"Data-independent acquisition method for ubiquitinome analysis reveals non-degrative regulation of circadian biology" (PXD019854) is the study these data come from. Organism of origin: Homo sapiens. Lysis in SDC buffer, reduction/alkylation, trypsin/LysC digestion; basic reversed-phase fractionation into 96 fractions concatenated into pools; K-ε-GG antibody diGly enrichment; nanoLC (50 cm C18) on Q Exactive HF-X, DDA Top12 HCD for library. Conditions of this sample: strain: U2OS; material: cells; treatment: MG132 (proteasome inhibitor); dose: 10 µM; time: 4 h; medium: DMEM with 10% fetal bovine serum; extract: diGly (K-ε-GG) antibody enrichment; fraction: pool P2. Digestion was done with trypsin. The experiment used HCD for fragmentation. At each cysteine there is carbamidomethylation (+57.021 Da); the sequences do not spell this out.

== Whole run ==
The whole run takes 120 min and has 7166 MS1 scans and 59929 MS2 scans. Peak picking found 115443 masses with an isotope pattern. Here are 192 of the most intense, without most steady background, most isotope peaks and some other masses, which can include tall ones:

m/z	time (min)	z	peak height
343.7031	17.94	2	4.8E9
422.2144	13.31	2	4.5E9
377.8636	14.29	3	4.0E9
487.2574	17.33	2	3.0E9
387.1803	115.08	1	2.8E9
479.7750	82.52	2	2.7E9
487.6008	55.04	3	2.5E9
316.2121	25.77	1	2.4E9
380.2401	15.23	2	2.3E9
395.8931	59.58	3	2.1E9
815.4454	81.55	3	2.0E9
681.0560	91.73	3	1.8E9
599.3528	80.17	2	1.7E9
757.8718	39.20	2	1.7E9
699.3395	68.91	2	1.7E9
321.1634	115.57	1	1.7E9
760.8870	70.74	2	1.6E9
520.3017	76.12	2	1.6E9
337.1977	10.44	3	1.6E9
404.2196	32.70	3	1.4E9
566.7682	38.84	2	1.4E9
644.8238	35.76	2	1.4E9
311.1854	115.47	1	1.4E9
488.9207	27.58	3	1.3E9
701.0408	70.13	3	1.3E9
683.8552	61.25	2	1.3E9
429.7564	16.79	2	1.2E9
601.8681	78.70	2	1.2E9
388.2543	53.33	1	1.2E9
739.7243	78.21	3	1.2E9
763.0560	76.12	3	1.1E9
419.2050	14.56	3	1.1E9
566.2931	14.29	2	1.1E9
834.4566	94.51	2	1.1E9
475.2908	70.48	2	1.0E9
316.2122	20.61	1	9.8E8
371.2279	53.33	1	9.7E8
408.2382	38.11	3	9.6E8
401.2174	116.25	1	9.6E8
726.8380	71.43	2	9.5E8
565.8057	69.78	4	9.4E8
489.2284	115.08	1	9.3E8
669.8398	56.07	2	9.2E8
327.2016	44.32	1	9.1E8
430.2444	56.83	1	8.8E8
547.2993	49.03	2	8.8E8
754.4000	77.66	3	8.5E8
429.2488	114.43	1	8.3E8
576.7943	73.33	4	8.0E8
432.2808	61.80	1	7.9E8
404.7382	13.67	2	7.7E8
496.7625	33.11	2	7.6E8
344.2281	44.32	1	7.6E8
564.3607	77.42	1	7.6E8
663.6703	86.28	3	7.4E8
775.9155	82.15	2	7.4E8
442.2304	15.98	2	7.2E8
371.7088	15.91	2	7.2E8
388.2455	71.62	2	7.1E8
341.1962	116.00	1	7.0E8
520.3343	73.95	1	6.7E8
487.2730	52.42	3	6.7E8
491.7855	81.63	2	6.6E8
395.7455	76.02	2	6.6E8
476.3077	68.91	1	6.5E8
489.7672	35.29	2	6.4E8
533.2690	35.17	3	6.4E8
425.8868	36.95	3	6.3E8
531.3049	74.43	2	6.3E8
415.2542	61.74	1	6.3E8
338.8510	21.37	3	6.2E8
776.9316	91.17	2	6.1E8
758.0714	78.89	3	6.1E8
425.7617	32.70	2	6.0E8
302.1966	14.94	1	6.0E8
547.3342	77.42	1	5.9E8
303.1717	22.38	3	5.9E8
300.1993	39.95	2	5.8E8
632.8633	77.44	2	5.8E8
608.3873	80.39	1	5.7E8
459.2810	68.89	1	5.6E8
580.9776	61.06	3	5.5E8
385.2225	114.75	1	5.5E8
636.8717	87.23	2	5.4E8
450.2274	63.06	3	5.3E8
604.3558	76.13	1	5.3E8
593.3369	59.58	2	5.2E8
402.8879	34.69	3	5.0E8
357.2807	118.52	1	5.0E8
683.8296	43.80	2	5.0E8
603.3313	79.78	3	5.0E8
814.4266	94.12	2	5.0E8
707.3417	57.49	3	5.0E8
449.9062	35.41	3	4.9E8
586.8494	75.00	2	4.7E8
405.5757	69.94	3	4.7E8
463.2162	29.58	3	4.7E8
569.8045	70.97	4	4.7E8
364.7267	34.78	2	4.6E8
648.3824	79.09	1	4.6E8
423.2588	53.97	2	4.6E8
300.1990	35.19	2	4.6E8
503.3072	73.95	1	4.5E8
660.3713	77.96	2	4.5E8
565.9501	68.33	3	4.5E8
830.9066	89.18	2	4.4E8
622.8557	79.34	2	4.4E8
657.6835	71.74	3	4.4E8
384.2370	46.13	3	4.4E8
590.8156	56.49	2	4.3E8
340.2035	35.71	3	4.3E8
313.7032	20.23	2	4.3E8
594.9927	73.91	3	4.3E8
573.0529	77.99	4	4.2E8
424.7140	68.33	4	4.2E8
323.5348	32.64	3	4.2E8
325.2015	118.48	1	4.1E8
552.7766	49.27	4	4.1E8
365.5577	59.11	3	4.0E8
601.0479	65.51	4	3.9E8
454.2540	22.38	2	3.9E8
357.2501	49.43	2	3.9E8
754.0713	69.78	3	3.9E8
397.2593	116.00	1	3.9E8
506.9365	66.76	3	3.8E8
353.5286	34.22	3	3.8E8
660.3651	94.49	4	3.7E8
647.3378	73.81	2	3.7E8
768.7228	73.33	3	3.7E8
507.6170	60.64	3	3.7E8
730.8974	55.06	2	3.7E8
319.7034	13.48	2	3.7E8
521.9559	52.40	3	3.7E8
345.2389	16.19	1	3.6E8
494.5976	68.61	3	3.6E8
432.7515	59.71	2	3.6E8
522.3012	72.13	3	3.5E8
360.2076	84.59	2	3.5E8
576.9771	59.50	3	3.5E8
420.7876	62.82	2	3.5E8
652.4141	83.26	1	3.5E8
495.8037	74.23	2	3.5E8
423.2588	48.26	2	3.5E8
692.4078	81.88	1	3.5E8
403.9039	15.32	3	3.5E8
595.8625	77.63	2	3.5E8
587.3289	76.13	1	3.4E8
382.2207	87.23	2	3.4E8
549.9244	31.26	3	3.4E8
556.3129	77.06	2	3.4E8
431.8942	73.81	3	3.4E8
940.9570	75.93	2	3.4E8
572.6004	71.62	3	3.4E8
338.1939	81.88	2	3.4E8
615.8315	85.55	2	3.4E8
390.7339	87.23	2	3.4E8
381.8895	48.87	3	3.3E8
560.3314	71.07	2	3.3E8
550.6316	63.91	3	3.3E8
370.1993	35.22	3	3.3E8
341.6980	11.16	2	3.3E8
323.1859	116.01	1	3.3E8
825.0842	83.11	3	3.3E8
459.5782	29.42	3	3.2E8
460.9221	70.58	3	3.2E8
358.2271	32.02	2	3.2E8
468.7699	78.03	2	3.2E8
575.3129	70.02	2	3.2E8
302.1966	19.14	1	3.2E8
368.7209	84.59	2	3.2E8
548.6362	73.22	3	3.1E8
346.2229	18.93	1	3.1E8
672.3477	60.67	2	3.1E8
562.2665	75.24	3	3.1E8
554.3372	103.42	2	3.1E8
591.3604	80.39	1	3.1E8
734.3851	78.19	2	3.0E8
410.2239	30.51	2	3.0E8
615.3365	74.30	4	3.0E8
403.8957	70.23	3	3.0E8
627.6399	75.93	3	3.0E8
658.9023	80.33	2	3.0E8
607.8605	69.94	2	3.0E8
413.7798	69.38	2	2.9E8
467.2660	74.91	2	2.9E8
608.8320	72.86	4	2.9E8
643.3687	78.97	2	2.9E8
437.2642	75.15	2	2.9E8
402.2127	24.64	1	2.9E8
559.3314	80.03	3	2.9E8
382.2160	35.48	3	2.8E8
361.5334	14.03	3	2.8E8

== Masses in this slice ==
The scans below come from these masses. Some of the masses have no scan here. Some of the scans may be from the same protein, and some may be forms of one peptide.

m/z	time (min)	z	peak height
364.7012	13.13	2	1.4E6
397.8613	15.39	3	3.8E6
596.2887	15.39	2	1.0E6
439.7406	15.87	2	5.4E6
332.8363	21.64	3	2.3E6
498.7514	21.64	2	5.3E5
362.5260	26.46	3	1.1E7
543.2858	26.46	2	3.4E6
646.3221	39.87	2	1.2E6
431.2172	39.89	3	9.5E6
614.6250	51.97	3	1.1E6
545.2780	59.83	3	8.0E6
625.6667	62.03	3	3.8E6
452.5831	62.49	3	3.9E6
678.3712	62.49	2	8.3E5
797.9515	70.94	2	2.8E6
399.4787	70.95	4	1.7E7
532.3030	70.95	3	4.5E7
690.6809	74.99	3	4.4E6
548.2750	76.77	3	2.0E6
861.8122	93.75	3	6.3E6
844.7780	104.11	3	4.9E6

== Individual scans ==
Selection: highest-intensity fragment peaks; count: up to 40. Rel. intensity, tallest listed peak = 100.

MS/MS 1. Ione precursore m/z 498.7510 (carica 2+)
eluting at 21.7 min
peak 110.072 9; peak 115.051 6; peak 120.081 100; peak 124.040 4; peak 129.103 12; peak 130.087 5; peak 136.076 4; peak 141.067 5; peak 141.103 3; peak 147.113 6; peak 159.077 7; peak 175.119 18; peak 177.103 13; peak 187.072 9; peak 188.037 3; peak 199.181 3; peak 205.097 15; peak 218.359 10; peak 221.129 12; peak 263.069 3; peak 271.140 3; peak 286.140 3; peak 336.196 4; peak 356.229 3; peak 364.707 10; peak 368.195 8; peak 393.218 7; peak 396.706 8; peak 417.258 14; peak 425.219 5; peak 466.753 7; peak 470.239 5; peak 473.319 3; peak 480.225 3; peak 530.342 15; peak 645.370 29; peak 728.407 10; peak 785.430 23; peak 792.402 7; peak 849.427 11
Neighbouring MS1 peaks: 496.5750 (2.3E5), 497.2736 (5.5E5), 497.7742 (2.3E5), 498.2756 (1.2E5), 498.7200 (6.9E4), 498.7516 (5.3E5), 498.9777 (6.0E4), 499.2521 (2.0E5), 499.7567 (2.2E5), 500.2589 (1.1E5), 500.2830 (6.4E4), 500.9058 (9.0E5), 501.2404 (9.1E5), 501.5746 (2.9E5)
Suggested sequence: FGM(ox)DLK(gg)R 0.99
Peak identities:
peak 110.072 9 "n/a"; peak 115.051 6 "n/a"; peak 120.081 100 "imm. F"; peak 124.040 4 "n/a"; peak 129.103 12 "n/a"; peak 130.087 5 "n/a"; peak 136.076 4 "n/a"; peak 141.067 5 "n/a"; peak 141.103 3 "n/a"; peak 147.113 6 "n/a"; peak 159.077 7 "n/a"; peak 175.119 18 "y1"; peak 177.103 13 "a2"; peak 187.072 9 "n/a"; peak 188.037 3 "n/a"; peak 199.181 3 "n/a"; peak 205.097 15 "b2"; peak 218.359 10 "n/a"; peak 221.129 12 "n/a"; peak 263.069 3 "M(ox)D internal"; peak 271.140 3 "n/a"; peak 286.140 3 "n/a"; peak 336.196 4 "n/a"; peak 356.229 3 "LK(gg) internal"; peak 364.707 10 "y5-CH4SO 2+"; peak 368.195 8 "n/a"; peak 393.218 7 "y6-CH4SO 2+"; peak 396.706 8 "y5 2+"; peak 417.258 14 "y2"; peak 425.219 5 "y6 2+"; peak 466.753 7 "precursor-CH4SO 2+"; peak 470.239 5 "n/a"; peak 473.319 3 "n/a"; peak 480.225 3 "n/a"; peak 530.342 15 "y3"; peak 645.370 29 "y4"; peak 728.407 10 "y5-CH4SO"; peak 785.430 23 "y6-CH4SO"; peak 792.402 7 "y5"; peak 849.427 11 "y6"

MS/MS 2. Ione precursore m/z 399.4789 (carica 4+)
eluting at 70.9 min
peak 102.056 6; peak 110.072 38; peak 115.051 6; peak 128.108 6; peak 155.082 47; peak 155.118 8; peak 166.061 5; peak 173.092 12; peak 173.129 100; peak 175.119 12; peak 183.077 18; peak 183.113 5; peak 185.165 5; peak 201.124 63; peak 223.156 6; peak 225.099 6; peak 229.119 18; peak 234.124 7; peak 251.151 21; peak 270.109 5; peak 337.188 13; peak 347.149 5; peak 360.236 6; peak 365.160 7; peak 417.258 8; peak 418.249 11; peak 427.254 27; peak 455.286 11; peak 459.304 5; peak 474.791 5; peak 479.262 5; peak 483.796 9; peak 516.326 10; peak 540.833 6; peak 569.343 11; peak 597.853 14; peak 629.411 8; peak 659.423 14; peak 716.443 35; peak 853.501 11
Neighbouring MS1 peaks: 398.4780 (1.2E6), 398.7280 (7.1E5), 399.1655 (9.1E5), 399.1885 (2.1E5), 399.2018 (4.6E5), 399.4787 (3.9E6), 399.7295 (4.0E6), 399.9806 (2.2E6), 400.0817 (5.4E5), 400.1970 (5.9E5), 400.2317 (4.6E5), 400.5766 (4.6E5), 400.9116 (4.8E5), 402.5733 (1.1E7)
Suggested sequence: EASIDILHSIVK(gg)R 0.99
Peak identities:
peak 102.056 6 "a1"; peak 110.072 38 "imm. H"; peak 115.051 6 "n/a"; peak 128.108 6 "n/a"; peak 155.082 47 "n/a"; peak 155.118 8 "n/a"; peak 166.061 5 "n/a"; peak 173.092 12 "a2"; peak 173.129 100 "n/a"; peak 175.119 12 "y1"; peak 183.077 18 "b2-H2O"; peak 183.113 5 "n/a"; peak 185.165 5 "n/a"; peak 201.124 63 "n/a"; peak 223.156 6 "n/a"; peak 225.099 6 "n/a"; peak 229.119 18 "n/a"; peak 234.124 7 "n/a"; peak 251.151 21 "n/a"; peak 270.109 5 "b3-H2O"; peak 337.188 13 "n/a"; peak 347.149 5 "n/a"; peak 360.236 6 "n/a"; peak 365.160 7 "n/a"; peak 417.258 8 "y2"; peak 418.249 11 "y6-H2O 2+"; peak 427.254 27 "y6 2+"; peak 455.286 11 "IDIL internal"; peak 459.304 5 "n/a"; peak 474.791 5 "y7-H2O 2+"; peak 479.262 5 "DILH internal"; peak 483.796 9 "y7 2+"; peak 516.326 10 "y3"; peak 540.833 6 "n/a"; peak 569.343 11 "n/a"; peak 597.853 14 "y9 2+"; peak 629.411 8 "y4"; peak 659.423 14 "n/a"; peak 716.443 35 "y5"; peak 853.501 11 "y6"

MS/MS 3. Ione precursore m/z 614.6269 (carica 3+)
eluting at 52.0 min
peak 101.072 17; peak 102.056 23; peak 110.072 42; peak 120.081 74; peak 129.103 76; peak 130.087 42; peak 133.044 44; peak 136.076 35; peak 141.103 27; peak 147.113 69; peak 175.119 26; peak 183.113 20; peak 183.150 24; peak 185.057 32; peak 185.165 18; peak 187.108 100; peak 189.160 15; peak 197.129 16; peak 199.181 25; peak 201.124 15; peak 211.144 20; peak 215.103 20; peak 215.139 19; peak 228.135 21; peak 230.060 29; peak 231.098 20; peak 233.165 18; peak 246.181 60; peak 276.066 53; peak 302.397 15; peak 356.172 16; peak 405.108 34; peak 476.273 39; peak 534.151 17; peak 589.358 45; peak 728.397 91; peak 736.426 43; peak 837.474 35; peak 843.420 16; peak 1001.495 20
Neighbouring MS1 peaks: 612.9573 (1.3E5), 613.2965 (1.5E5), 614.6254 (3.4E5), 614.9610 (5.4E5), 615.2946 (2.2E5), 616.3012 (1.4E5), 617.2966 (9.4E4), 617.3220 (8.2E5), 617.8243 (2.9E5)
Suggested sequence: CDEETQK(gg)TFLTEVK 0.99
Peak identities:
peak 101.072 17 "imm. Q"; peak 102.056 23 "imm. E"; peak 110.072 42 "n/a"; peak 120.081 74 "imm. F"; peak 129.103 76 "y1-H2O"; peak 130.087 42 "y1-NH3"; peak 133.044 44 "a1"; peak 136.076 35 "n/a"; peak 141.103 27 "n/a"; peak 147.113 69 "y1"; peak 175.119 26 "n/a"; peak 183.113 20 "n/a"; peak 183.150 24 "n/a"; peak 185.057 32 "n/a"; peak 185.165 18 "n/a"; peak 187.108 100 "n/a"; peak 189.160 15 "n/a"; peak 197.129 16 "LT-H2O internal"; peak 199.181 25 "n/a"; peak 201.124 15 "n/a"; peak 211.144 20 "n/a"; peak 215.103 20 "n/a"; peak 215.139 19 "LT internal"; peak 228.135 21 "n/a"; peak 230.060 29 "n/a"; peak 231.098 20 "ET internal"; peak 233.165 18 "n/a"; peak 246.181 60 "y2"; peak 276.066 53 "b2"; peak 302.397 15 "n/a"; peak 356.172 16 "n/a"; peak 405.108 34 "b3"; peak 476.273 39 "y4"; peak 534.151 17 "b4"; peak 589.358 45 "y5"; peak 728.397 91 "n/a"; peak 736.426 43 "y6"; peak 837.474 35 "y7"; peak 843.420 16 "n/a"; peak 1001.495 20 "n/a"

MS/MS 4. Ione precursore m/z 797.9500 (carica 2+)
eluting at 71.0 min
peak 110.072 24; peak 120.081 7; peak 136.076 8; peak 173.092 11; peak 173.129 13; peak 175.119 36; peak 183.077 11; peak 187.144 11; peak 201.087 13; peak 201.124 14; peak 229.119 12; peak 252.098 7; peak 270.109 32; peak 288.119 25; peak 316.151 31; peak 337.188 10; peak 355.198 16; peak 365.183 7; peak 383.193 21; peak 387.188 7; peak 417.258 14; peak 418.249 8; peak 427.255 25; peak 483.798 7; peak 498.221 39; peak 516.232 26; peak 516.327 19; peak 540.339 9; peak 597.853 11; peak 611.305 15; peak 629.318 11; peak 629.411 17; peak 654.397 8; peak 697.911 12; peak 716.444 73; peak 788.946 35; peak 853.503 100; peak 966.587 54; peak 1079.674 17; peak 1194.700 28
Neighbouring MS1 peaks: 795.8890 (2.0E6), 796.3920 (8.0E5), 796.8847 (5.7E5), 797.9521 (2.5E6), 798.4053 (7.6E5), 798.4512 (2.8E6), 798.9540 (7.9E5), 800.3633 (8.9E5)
Same neutral mass as scan 2, in a different charge state and at about the same time. Recurring here: scan 2's y2, y3, y4, y5, y6, y6 2+, y7 2+ and y9 2+.
Suggested sequence: EASIDILHSIVK(gg)R 0.99
Peak identities:
peak 110.072 24 "imm. H"; peak 120.081 7 "n/a"; peak 136.076 8 "n/a"; peak 173.092 11 "a2"; peak 173.129 13 "SI-CO internal"; peak 175.119 36 "y1"; peak 183.077 11 "b2-H2O"; peak 187.144 11 "n/a"; peak 201.087 13 "b2"; peak 201.124 14 "SI internal"; peak 229.119 12 "ID internal"; peak 252.098 7 "n/a"; peak 270.109 32 "b3-H2O"; peak 288.119 25 "b3"; peak 316.151 31 "SID internal"; peak 337.188 10 "n/a"; peak 355.198 16 "n/a"; peak 365.183 7 "n/a"; peak 383.193 21 "b4-H2O"; peak 387.188 7 "ASID internal"; peak 417.258 14 "y2"; peak 418.249 8 "y6-H2O 2+"; peak 427.255 25 "y6 2+"; peak 483.798 7 "y7 2+"; peak 498.221 39 "b5-H2O"; peak 516.232 26 "b5"; peak 516.327 19 "y3"; peak 540.339 9 "y8 2+"; peak 597.853 11 "y9 2+"; peak 611.305 15 "b6-H2O"; peak 629.318 11 "b6"; peak 629.411 17 "y4"; peak 654.397 8 "y10 2+"; peak 697.911 12 "y11 2+"; peak 716.444 73 "y5"; peak 788.946 35 "precursor-H2O 2+"; peak 853.503 100 "y6"; peak 966.587 54 "y7"; peak 1079.674 17 "y8"; peak 1194.700 28 "y9"

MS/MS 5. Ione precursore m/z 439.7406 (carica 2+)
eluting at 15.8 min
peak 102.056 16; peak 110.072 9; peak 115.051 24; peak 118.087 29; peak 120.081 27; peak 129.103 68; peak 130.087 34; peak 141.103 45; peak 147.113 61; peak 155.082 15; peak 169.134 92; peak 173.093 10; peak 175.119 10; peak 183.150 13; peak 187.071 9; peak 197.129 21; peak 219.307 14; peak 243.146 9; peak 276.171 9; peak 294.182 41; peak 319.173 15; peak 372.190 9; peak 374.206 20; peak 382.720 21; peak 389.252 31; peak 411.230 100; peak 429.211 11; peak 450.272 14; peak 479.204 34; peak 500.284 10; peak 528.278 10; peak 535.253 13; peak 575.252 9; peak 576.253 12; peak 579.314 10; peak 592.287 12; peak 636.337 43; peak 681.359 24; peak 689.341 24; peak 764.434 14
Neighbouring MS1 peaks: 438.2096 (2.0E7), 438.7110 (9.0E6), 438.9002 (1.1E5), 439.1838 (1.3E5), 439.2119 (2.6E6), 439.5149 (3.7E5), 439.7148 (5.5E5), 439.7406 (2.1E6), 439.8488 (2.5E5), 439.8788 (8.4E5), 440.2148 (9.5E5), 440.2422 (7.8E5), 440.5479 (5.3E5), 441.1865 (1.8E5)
Suggested sequence: K(gg)GEGVFK 0.99
Peak identities:
peak 102.056 16 "imm. E"; peak 110.072 9 "n/a"; peak 115.051 24 "n/a"; peak 118.087 29 "n/a"; peak 120.081 27 "imm. F"; peak 129.103 68 "y1-H2O"; peak 130.087 34 "y1-NH3"; peak 141.103 45 "n/a"; peak 147.113 61 "y1"; peak 155.082 15 "n/a"; peak 169.134 92 "n/a"; peak 173.093 10 "n/a"; peak 175.119 10 "n/a"; peak 183.150 13 "n/a"; peak 187.071 9 "n/a"; peak 197.129 21 "n/a"; peak 219.307 14 "n/a"; peak 243.146 9 "n/a"; peak 276.171 9 "y2-H2O"; peak 294.182 41 "y2"; peak 319.173 15 "n/a"; peak 372.190 9 "n/a"; peak 374.206 20 "n/a"; peak 382.720 21 "n/a"; peak 389.252 31 "n/a"; peak 411.230 100 "n/a"; peak 429.211 11 "b3"; peak 450.272 14 "y4"; peak 479.204 34 "n/a"; peak 500.284 10 "n/a"; peak 528.278 10 "n/a"; peak 535.253 13 "n/a"; peak 575.252 9 "n/a"; peak 576.253 12 "n/a"; peak 579.314 10 "y5"; peak 592.287 12 "n/a"; peak 636.337 43 "y6"; peak 681.359 24 "n/a"; peak 689.341 24 "n/a"; peak 764.434 14 "n/a"

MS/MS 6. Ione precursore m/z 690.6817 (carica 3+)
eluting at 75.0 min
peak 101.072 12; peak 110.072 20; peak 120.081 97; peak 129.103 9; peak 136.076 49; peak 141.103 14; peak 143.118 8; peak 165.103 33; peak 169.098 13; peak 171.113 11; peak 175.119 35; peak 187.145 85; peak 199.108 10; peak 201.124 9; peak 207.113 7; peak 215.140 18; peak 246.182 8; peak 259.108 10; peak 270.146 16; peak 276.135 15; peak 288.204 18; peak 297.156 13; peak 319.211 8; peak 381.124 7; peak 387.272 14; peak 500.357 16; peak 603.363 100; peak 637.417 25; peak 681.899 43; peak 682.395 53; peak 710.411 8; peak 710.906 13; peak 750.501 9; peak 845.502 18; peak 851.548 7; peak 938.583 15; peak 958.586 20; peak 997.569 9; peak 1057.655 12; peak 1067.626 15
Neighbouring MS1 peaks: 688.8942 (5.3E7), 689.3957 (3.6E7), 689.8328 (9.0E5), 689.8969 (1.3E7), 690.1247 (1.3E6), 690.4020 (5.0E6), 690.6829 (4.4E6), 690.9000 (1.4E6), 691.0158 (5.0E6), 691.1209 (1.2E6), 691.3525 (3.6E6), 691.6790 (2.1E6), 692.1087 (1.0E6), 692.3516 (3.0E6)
Suggested sequence: FQDNGACGYVLK(gg)PAFLR 0.90
Peak identities:
peak 101.072 12 "imm. Q"; peak 110.072 20 "n/a"; peak 120.081 97 "imm. F"; peak 129.103 9 "n/a"; peak 136.076 49 "imm. Y"; peak 141.103 14 "PA-CO internal"; peak 143.118 8 "n/a"; peak 165.103 33 "n/a"; peak 169.098 13 "PA internal"; peak 171.113 11 "n/a"; peak 175.119 35 "y1"; peak 187.145 85 "n/a"; peak 199.108 10 "n/a"; peak 201.124 9 "n/a"; peak 207.113 7 "n/a"; peak 215.140 18 "n/a"; peak 246.182 8 "n/a"; peak 259.108 10 "b2-NH3"; peak 270.146 16 "n/a"; peak 276.135 15 "b2"; peak 288.204 18 "y2"; peak 297.156 13 "n/a"; peak 319.211 8 "n/a"; peak 381.124 7 "CGY internal"; peak 387.272 14 "n/a"; peak 500.357 16 "n/a"; peak 603.363 100 "y5"; peak 637.417 25 "n/a"; peak 681.899 43 "n/a"; peak 682.395 53 "n/a"; peak 710.411 8 "n/a"; peak 710.906 13 "n/a"; peak 750.501 9 "n/a"; peak 845.502 18 "y6"; peak 851.548 7 "n/a"; peak 938.583 15 "n/a"; peak 958.586 20 "y7"; peak 997.569 9 "n/a"; peak 1057.655 12 "y8"; peak 1067.626 15 "n/a"

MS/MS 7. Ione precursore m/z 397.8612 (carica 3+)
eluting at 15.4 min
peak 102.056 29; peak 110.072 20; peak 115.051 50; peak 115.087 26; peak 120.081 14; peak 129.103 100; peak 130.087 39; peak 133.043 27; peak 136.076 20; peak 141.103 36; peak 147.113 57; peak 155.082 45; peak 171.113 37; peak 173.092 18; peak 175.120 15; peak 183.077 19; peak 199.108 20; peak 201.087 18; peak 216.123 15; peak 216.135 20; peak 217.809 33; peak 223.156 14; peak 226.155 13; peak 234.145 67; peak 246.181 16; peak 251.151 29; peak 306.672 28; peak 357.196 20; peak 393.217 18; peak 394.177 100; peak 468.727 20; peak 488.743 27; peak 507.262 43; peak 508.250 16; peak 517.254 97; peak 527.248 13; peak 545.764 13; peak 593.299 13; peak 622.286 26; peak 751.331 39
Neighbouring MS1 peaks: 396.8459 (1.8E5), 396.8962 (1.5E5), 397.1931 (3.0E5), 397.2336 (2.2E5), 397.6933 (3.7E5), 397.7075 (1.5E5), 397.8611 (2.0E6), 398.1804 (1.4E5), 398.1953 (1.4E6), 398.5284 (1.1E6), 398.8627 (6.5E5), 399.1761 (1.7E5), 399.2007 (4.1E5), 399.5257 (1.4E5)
Suggested sequence: TPK(gg)EDLCSK 0.99
Peak identities:
peak 102.056 29 "imm. E"; peak 110.072 20 "n/a"; peak 115.051 50 "n/a"; peak 115.087 26 "n/a"; peak 120.081 14 "n/a"; peak 129.103 100 "y1-H2O"; peak 130.087 39 "y1-NH3"; peak 133.043 27 "imm. C(cam)"; peak 136.076 20 "n/a"; peak 141.103 36 "n/a"; peak 147.113 57 "y1"; peak 155.082 45 "n/a"; peak 171.113 37 "a2"; peak 173.092 18 "n/a"; peak 175.120 15 "n/a"; peak 183.077 19 "n/a"; peak 199.108 20 "b2"; peak 201.087 18 "n/a"; peak 216.123 15 "n/a"; peak 216.135 20 "y2-H2O"; peak 217.809 33 "n/a"; peak 223.156 14 "n/a"; peak 226.155 13 "n/a"; peak 234.145 67 "y2"; peak 246.181 16 "n/a"; peak 251.151 29 "n/a"; peak 306.672 28 "n/a"; peak 357.196 20 "n/a"; peak 393.217 18 "n/a"; peak 394.177 100 "y3"; peak 468.727 20 "n/a"; peak 488.743 27 "n/a"; peak 507.262 43 "y4"; peak 508.250 16 "n/a"; peak 517.254 97 "n/a"; peak 527.248 13 "n/a"; peak 545.764 13 "y8 2+"; peak 593.299 13 "n/a"; peak 622.286 26 "y5"; peak 751.331 39 "y6"

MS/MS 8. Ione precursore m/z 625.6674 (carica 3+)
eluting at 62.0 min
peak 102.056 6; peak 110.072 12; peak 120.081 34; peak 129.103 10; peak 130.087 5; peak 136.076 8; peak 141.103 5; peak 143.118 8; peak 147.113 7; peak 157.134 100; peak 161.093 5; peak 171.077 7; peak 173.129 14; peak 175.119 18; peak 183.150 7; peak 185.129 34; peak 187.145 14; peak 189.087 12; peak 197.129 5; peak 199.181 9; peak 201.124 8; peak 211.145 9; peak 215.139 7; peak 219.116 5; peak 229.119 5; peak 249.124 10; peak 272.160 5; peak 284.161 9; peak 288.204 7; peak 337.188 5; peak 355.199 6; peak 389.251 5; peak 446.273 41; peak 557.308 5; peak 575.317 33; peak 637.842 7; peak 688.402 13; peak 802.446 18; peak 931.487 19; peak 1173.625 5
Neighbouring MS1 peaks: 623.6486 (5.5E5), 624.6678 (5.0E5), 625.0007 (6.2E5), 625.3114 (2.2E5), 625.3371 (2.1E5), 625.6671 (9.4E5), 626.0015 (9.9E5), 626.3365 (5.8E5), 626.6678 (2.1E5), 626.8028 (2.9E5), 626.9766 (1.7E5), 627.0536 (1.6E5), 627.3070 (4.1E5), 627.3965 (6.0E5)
Suggested sequence: ALSTLDTK(gg)ENLEGTLR 0.99
Peak identities:
peak 102.056 6 "imm. E"; peak 110.072 12 "n/a"; peak 120.081 34 "n/a"; peak 129.103 10 "n/a"; peak 130.087 5 "n/a"; peak 136.076 8 "n/a"; peak 141.103 5 "n/a"; peak 143.118 8 "n/a"; peak 147.113 7 "n/a"; peak 157.134 100 "a2"; peak 161.093 5 "ST-CO internal"; peak 171.077 7 "ST-H2O internal"; peak 173.129 14 "LS-CO internal"; peak 175.119 18 "y1"; peak 183.150 7 "n/a"; peak 185.129 34 "b2"; peak 187.145 14 "TL-CO internal"; peak 189.087 12 "ST internal"; peak 197.129 5 "TL-H2O internal"; peak 199.181 9 "n/a"; peak 201.124 8 "LS internal"; peak 211.145 9 "n/a"; peak 215.139 7 "TL internal"; peak 219.116 5 "n/a"; peak 229.119 5 "LD internal"; peak 249.124 10 "n/a"; peak 272.160 5 "b3"; peak 284.161 9 "n/a"; peak 288.204 7 "y2"; peak 337.188 5 "n/a"; peak 355.199 6 "b4-H2O"; peak 389.251 5 "y3"; peak 446.273 41 "y4"; peak 557.308 5 "y5-H2O"; peak 575.317 33 "y5"; peak 637.842 7 "y10 2+"; peak 688.402 13 "y6"; peak 802.446 18 "y7"; peak 931.487 19 "y8"; peak 1173.625 5 "y9"

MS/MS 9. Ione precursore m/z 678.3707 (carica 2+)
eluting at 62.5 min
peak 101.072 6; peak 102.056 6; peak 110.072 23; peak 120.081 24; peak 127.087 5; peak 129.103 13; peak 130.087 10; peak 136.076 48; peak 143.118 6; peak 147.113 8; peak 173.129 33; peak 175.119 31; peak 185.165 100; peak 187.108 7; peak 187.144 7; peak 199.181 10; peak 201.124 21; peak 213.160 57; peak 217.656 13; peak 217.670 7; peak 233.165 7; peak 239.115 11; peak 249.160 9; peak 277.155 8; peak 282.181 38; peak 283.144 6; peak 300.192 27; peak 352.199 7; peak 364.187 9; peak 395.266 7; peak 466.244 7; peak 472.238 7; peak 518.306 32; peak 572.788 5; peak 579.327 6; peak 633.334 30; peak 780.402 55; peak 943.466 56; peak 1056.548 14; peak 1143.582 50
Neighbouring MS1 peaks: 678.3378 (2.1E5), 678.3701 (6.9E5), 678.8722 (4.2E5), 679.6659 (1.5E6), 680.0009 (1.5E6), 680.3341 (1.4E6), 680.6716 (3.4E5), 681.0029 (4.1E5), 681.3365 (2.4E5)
Suggested sequence: LVSLYFDTK(gg)R 0.99
Peak identities:
peak 101.072 6 "n/a"; peak 102.056 6 "n/a"; peak 110.072 23 "n/a"; peak 120.081 24 "imm. F"; peak 127.087 5 "n/a"; peak 129.103 13 "n/a"; peak 130.087 10 "n/a"; peak 136.076 48 "imm. Y"; peak 143.118 6 "n/a"; peak 147.113 8 "n/a"; peak 173.129 33 "SL-CO internal"; peak 175.119 31 "y1"; peak 185.165 100 "a2"; peak 187.108 7 "VS internal"; peak 187.144 7 "n/a"; peak 199.181 10 "n/a"; peak 201.124 21 "SL internal"; peak 213.160 57 "b2"; peak 217.656 13 "n/a"; peak 217.670 7 "n/a"; peak 233.165 7 "n/a"; peak 239.115 11 "n/a"; peak 249.160 9 "LY-CO internal"; peak 277.155 8 "LY internal"; peak 282.181 38 "b3-H2O"; peak 283.144 6 "n/a"; peak 300.192 27 "b3"; peak 352.199 7 "n/a"; peak 364.187 9 "SLY internal"; peak 395.266 7 "b4-H2O"; peak 466.244 7 "n/a"; peak 472.238 7 "y6 2+"; peak 518.306 32 "y3"; peak 572.788 5 "n/a"; peak 579.327 6 "n/a"; peak 633.334 30 "y4"; peak 780.402 55 "y5"; peak 943.466 56 "y6"; peak 1056.548 14 "y7"; peak 1143.582 50 "y8"

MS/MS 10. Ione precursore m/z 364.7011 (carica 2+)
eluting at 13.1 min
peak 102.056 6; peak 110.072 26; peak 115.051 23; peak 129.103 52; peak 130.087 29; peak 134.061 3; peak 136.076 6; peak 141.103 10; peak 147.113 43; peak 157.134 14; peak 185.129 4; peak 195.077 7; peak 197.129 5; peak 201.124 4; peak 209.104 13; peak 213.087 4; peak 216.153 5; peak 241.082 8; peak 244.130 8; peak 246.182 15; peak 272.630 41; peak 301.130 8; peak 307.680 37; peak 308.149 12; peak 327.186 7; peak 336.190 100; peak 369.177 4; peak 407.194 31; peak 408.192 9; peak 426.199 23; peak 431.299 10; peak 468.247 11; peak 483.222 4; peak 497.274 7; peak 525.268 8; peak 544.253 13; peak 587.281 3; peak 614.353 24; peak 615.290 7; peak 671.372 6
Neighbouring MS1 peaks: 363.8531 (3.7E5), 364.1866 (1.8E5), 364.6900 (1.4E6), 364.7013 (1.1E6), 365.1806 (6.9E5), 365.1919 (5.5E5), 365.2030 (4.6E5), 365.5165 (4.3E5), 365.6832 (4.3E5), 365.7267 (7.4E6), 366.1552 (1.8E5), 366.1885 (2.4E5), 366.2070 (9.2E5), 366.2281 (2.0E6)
Suggested sequence: no peptide assigned

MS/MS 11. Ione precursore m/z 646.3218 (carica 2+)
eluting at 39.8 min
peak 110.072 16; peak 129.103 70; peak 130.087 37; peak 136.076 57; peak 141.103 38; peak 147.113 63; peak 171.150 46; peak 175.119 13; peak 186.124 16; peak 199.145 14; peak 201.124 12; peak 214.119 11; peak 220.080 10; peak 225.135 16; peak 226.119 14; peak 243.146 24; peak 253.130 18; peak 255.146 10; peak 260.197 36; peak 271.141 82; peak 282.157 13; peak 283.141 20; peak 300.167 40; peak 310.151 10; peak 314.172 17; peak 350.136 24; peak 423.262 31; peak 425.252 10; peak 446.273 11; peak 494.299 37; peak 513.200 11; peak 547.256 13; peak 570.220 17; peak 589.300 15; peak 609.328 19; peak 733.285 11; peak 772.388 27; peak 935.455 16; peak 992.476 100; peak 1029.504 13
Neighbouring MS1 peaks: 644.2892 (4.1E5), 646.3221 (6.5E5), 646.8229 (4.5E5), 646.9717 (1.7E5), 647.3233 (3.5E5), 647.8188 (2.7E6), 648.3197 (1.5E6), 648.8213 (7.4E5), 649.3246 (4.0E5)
Suggested sequence: GK(gg)GYYDAYLK 0.99
Peak identities:
peak 110.072 16 "n/a"; peak 129.103 70 "y1-H2O"; peak 130.087 37 "y1-NH3"; peak 136.076 57 "imm. Y"; peak 141.103 38 "n/a"; peak 147.113 63 "y1"; peak 171.150 46 "n/a"; peak 175.119 13 "n/a"; peak 186.124 16 "n/a"; peak 199.145 14 "n/a"; peak 201.124 12 "n/a"; peak 214.119 11 "n/a"; peak 220.080 10 "n/a"; peak 225.135 16 "n/a"; peak 226.119 14 "n/a"; peak 243.146 24 "n/a"; peak 253.130 18 "n/a"; peak 255.146 10 "n/a"; peak 260.197 36 "y2"; peak 271.141 82 "n/a"; peak 282.157 13 "b2-H2O"; peak 283.141 20 "b2-NH3"; peak 300.167 40 "b2"; peak 310.151 10 "n/a"; peak 314.172 17 "n/a"; peak 350.136 24 "YDA internal"; peak 423.262 31 "y3"; peak 425.252 10 "n/a"; peak 446.273 11 "n/a"; peak 494.299 37 "y4"; peak 513.200 11 "YYDA internal"; peak 547.256 13 "n/a"; peak 570.220 17 "n/a"; peak 589.300 15 "n/a"; peak 609.328 19 "y5"; peak 733.285 11 "n/a"; peak 772.388 27 "y6"; peak 935.455 16 "y7"; peak 992.476 100 "y8"; peak 1029.504 13 "n/a"

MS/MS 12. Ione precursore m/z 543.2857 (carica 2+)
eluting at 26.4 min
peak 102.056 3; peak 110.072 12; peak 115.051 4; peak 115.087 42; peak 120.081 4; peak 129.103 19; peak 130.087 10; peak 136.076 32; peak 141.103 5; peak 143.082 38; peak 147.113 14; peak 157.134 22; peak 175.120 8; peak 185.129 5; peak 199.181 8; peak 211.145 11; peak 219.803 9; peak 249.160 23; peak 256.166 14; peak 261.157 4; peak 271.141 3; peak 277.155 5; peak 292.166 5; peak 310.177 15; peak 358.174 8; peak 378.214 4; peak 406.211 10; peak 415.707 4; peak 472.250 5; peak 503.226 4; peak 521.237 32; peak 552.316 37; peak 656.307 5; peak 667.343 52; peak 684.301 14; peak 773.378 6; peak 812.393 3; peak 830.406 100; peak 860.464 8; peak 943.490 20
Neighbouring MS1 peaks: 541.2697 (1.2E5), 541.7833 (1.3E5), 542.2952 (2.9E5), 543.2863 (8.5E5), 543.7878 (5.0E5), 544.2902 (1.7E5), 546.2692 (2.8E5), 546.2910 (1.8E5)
Suggested sequence: AAIYDK(gg)YK 0.99
Peak identities:
peak 102.056 3 "n/a"; peak 110.072 12 "n/a"; peak 115.051 4 "n/a"; peak 115.087 42 "a2"; peak 120.081 4 "n/a"; peak 129.103 19 "y1-H2O"; peak 130.087 10 "y1-NH3"; peak 136.076 32 "imm. Y"; peak 141.103 5 "n/a"; peak 143.082 38 "b2"; peak 147.113 14 "y1"; peak 157.134 22 "AI-CO internal"; peak 175.120 8 "n/a"; peak 185.129 5 "AI internal"; peak 199.181 8 "n/a"; peak 211.145 11 "n/a"; peak 219.803 9 "n/a"; peak 249.160 23 "IY-CO internal"; peak 256.166 14 "b3"; peak 261.157 4 "n/a"; peak 271.141 3 "n/a"; peak 277.155 5 "IY internal"; peak 292.166 5 "y2-H2O"; peak 310.177 15 "y2"; peak 358.174 8 "DK(gg) internal"; peak 378.214 4 "K(gg)Y-CO internal"; peak 406.211 10 "K(gg)Y internal"; peak 415.707 4 "y5 2+"; peak 472.250 5 "y6 2+"; peak 503.226 4 "n/a"; peak 521.237 32 "YDK(gg) internal"; peak 552.316 37 "y3"; peak 656.307 5 "n/a"; peak 667.343 52 "y4"; peak 684.301 14 "YDK(gg)Y internal"; peak 773.378 6 "n/a"; peak 812.393 3 "y5-H2O"; peak 830.406 100 "y5"; peak 860.464 8 "n/a"; peak 943.490 20 "y6"

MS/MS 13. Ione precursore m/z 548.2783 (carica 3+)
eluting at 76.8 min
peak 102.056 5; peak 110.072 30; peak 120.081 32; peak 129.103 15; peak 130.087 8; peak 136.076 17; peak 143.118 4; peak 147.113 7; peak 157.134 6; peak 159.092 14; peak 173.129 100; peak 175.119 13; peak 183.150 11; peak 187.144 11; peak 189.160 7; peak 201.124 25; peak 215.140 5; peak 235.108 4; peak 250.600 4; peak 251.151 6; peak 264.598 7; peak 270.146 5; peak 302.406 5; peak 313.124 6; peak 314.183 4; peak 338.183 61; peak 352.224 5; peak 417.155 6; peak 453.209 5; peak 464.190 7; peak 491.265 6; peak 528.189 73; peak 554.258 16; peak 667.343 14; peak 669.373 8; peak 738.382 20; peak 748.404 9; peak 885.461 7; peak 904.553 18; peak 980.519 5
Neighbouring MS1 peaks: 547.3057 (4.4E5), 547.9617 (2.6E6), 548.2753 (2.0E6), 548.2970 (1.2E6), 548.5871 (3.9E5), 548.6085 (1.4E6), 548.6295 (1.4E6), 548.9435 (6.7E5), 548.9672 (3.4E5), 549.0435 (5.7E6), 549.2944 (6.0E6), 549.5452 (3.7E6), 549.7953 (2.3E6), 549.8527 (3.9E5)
Suggested sequence: SLADFEK(gg)ALTDYR 0.90
Peak identities:
peak 102.056 5 "imm. E"; peak 110.072 30 "n/a"; peak 120.081 32 "imm. F"; peak 129.103 15 "n/a"; peak 130.087 8 "n/a"; peak 136.076 17 "imm. Y"; peak 143.118 4 "n/a"; peak 147.113 7 "n/a"; peak 157.134 6 "n/a"; peak 159.092 14 "n/a"; peak 173.129 100 "a2"; peak 175.119 13 "y1"; peak 183.150 11 "n/a"; peak 187.144 11 "LT-CO internal"; peak 189.160 7 "n/a"; peak 201.124 25 "b2"; peak 215.140 5 "LT internal"; peak 235.108 4 "n/a"; peak 250.600 4 "n/a"; peak 251.151 6 "n/a"; peak 264.598 7 "n/a"; peak 270.146 5 "n/a"; peak 302.406 5 "n/a"; peak 313.124 6 "n/a"; peak 314.183 4 "K(gg)A internal"; peak 338.183 61 "y2"; peak 352.224 5 "n/a"; peak 417.155 6 "n/a"; peak 453.209 5 "y3"; peak 464.190 7 "n/a"; peak 491.265 6 "n/a"; peak 528.189 73 "n/a"; peak 554.258 16 "y4"; peak 667.343 14 "y5"; peak 669.373 8 "n/a"; peak 738.382 20 "y6"; peak 748.404 9 "n/a"; peak 885.461 7 "n/a"; peak 904.553 18 "n/a"; peak 980.519 5 "y7"

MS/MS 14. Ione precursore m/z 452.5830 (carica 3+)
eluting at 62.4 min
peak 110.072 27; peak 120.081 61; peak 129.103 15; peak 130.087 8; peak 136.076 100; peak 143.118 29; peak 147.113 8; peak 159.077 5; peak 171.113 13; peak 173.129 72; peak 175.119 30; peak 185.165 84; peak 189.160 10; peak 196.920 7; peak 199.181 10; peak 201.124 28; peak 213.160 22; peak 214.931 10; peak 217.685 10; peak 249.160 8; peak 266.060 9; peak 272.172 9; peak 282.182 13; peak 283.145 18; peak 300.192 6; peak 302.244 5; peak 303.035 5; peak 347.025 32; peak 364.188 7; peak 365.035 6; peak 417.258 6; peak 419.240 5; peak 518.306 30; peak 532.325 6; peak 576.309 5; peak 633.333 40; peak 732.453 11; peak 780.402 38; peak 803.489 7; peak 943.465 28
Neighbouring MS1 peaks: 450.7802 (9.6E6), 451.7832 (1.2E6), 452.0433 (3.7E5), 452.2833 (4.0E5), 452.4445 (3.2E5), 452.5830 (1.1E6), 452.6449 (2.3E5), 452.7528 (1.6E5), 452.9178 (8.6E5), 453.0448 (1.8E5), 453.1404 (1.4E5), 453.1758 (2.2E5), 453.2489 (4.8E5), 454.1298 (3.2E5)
Same neutral mass as scan 9, in a different charge state and at about the same time. Recurring here: scan 9's b2, b3, y1, y3, y4, y5 and y6.
Suggested sequence: LVSLYFDTK(gg)R 0.99
Peak identities:
peak 110.072 27 "n/a"; peak 120.081 61 "imm. F"; peak 129.103 15 "n/a"; peak 130.087 8 "n/a"; peak 136.076 100 "imm. Y"; peak 143.118 29 "n/a"; peak 147.113 8 "n/a"; peak 159.077 5 "n/a"; peak 171.113 13 "n/a"; peak 173.129 72 "SL-CO internal"; peak 175.119 30 "y1"; peak 185.165 84 "a2"; peak 189.160 10 "n/a"; peak 196.920 7 "n/a"; peak 199.181 10 "n/a"; peak 201.124 28 "SL internal"; peak 213.160 22 "b2"; peak 214.931 10 "n/a"; peak 217.685 10 "n/a"; peak 249.160 8 "n/a"; peak 266.060 9 "n/a"; peak 272.172 9 "n/a"; peak 282.182 13 "b3-H2O"; peak 283.145 18 "n/a"; peak 300.192 6 "b3"; peak 302.244 5 "n/a"; peak 303.035 5 "n/a"; peak 347.025 32 "n/a"; peak 364.188 7 "SLY internal"; peak 365.035 6 "n/a"; peak 417.258 6 "y2"; peak 419.240 5 "n/a"; peak 518.306 30 "y3"; peak 532.325 6 "n/a"; peak 576.309 5 "n/a"; peak 633.333 40 "y4"; peak 732.453 11 "n/a"; peak 780.402 38 "y5"; peak 803.489 7 "n/a"; peak 943.465 28 "y6"

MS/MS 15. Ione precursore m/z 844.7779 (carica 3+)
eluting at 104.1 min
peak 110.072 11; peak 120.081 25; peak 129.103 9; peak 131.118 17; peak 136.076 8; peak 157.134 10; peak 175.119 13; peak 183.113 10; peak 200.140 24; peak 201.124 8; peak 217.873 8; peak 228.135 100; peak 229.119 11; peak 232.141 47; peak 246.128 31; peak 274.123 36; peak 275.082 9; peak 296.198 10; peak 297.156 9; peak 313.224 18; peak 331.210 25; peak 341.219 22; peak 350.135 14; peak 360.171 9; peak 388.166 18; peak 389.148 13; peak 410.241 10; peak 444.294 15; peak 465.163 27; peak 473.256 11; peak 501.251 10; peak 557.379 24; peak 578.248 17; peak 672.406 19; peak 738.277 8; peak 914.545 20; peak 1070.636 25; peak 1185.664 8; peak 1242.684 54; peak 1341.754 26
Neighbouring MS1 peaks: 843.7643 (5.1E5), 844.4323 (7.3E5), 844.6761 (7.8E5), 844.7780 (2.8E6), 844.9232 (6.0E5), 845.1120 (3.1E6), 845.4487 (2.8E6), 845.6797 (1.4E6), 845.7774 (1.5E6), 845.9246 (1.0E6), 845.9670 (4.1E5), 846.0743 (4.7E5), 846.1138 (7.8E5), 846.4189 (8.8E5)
Suggested sequence: GGILCIDSFDIVGDGVK(gg)DLLVGR 0.99
Peak identities:
peak 110.072 11 "n/a"; peak 120.081 25 "imm. F"; peak 129.103 9 "n/a"; peak 131.118 17 "n/a"; peak 136.076 8 "n/a"; peak 157.134 10 "n/a"; peak 175.119 13 "y1"; peak 183.113 10 "n/a"; peak 200.140 24 "a3"; peak 201.124 8 "ID-CO internal"; peak 217.873 8 "n/a"; peak 228.135 100 "b3"; peak 229.119 11 "ID internal"; peak 232.141 47 "y2"; peak 246.128 31 "LC-CO internal"; peak 274.123 36 "LC internal"; peak 275.082 9 "n/a"; peak 296.198 10 "n/a"; peak 297.156 9 "n/a"; peak 313.224 18 "a4"; peak 331.210 25 "y3"; peak 341.219 22 "b4"; peak 350.135 14 "DSF internal"; peak 360.171 9 "n/a"; peak 388.166 18 "n/a"; peak 389.148 13 "CID internal"; peak 410.241 10 "n/a"; peak 444.294 15 "y4"; peak 465.163 27 "DSFD internal"; peak 473.256 11 "a5"; peak 501.251 10 "b5"; peak 557.379 24 "y5"; peak 578.248 17 "n/a"; peak 672.406 19 "y6"; peak 738.277 8 "n/a"; peak 914.545 20 "y7"; peak 1070.636 25 "y9"; peak 1185.664 8 "y10"; peak 1242.684 54 "y11"; peak 1341.754 26 "y12"

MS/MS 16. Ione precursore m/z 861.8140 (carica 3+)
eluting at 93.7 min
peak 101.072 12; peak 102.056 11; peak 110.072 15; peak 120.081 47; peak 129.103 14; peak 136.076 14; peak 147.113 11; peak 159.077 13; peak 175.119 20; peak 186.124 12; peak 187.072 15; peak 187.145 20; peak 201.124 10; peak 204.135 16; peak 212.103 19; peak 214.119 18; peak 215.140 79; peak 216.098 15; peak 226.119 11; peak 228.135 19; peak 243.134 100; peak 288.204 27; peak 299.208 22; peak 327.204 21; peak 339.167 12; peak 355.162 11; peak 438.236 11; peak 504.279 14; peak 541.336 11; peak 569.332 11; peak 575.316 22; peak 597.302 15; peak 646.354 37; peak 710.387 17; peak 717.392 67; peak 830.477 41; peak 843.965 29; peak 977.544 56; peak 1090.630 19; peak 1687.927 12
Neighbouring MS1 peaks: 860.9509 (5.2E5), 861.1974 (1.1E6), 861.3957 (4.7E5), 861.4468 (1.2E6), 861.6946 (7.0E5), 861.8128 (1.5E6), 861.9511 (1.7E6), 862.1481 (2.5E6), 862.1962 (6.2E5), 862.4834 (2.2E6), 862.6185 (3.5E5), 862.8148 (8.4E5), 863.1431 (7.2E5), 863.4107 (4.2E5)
Suggested sequence: LELGGVINTPQEK(gg)IFIAAASEIR 0.99
Peak identities:
peak 101.072 12 "imm. Q"; peak 102.056 11 "imm. E"; peak 110.072 15 "n/a"; peak 120.081 47 "imm. F"; peak 129.103 14 "n/a"; peak 136.076 14 "n/a"; peak 147.113 11 "n/a"; peak 159.077 13 "AS internal"; peak 175.119 20 "y1"; peak 186.124 12 "n/a"; peak 187.072 15 "n/a"; peak 187.145 20 "n/a"; peak 201.124 10 "n/a"; peak 204.135 16 "n/a"; peak 212.103 19 "n/a"; peak 214.119 18 "GGV internal"; peak 215.140 79 "a2"; peak 216.098 15 "NT internal"; peak 226.119 11 "PQ internal"; peak 228.135 19 "IN internal"; peak 243.134 100 "b2"; peak 288.204 27 "y2"; peak 299.208 22 "n/a"; peak 327.204 21 "VIN internal"; peak 339.167 12 "n/a"; peak 355.162 11 "PQE internal"; peak 438.236 11 "n/a"; peak 504.279 14 "y4"; peak 541.336 11 "a6"; peak 569.332 11 "b6"; peak 575.316 22 "y5"; peak 597.302 15 "PQEK(gg) internal"; peak 646.354 37 "y6"; peak 710.387 17 "PQEK(gg)I internal"; peak 717.392 67 "y7"; peak 830.477 41 "y8"; peak 843.965 29 "y14 2+"; peak 977.544 56 "y9"; peak 1090.630 19 "y10"; peak 1687.927 12 "n/a"

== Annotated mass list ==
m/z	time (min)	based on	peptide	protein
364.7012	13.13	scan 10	no label	-
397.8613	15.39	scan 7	TPK(gg)EDLCSK	MRPL28
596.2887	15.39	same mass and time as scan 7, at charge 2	TPK(gg)EDLCSK	MRPL28
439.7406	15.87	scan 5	K(gg)GEGVFK	BBS7
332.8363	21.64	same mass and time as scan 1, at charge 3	FGM(ox)DLK(gg)R	MRPL28
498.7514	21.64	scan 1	FGM(ox)DLK(gg)R	MRPL28
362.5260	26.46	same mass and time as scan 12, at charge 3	AAIYDK(gg)YK	MRPL28
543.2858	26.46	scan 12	AAIYDK(gg)YK	MRPL28
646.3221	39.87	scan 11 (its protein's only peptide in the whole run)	GK(gg)GYYDAYLK	MTHFS (rests on one peptide)
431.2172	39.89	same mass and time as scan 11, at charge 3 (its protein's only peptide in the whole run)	GK(gg)GYYDAYLK	MTHFS (rests on one peptide)
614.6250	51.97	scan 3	CDEETQK(gg)TFLTEVK	LIMK2 (or a close relative)
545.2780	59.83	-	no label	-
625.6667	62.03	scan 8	ALSTLDTK(gg)ENLEGTLR	LIMK2 (or a close relative)
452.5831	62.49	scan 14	LVSLYFDTK(gg)R	PSMD11
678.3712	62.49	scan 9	LVSLYFDTK(gg)R	PSMD11
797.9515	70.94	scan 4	EASIDILHSIVK(gg)R	PSMD11
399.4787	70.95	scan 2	EASIDILHSIVK(gg)R	PSMD11
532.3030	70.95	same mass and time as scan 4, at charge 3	EASIDILHSIVK(gg)R	PSMD11
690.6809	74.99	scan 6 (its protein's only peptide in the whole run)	FQDNGACGYVLK(gg)PAFLR	PLCD1 (rests on one peptide)
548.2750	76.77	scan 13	SLADFEK(gg)ALTDYR	PSMD11
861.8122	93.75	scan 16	LELGGVINTPQEK(gg)IFIAAASEIR	BBS7
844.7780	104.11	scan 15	GGILCIDSFDIVGDGVK(gg)DLLVGR	BBS7

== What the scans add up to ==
- Scans 1, 7 and 12: 3 peptides of Large ribosomal subunit protein bL28m (MRPL28, Q13084). These scans cover residues 148-163 and 185-192 of its 256 residues.
- Scans 2, 4, 9, 13 and 14: 3 peptides of 26S proteasome non-ATPase regulatory subunit 11 (PSMD11, O00231). These scans cover residues 21-33, 133-142 and 298-310 of its 422 residues.
- Scans 3 and 8: 2 peptides of Isoform 3 of LIM domain kinase 2 (LIMK2, P53671-3). These scans cover residues 244-259 and 344-357 of its 686 residues. Each could also come from a close relative.
- Scans 5, 15 and 16: 3 peptides of BBSome complex member BBS7 (BBS7, Q8IWZ6). These scans cover residues 69-91, 239-261 and 560-566 of its 715 residues.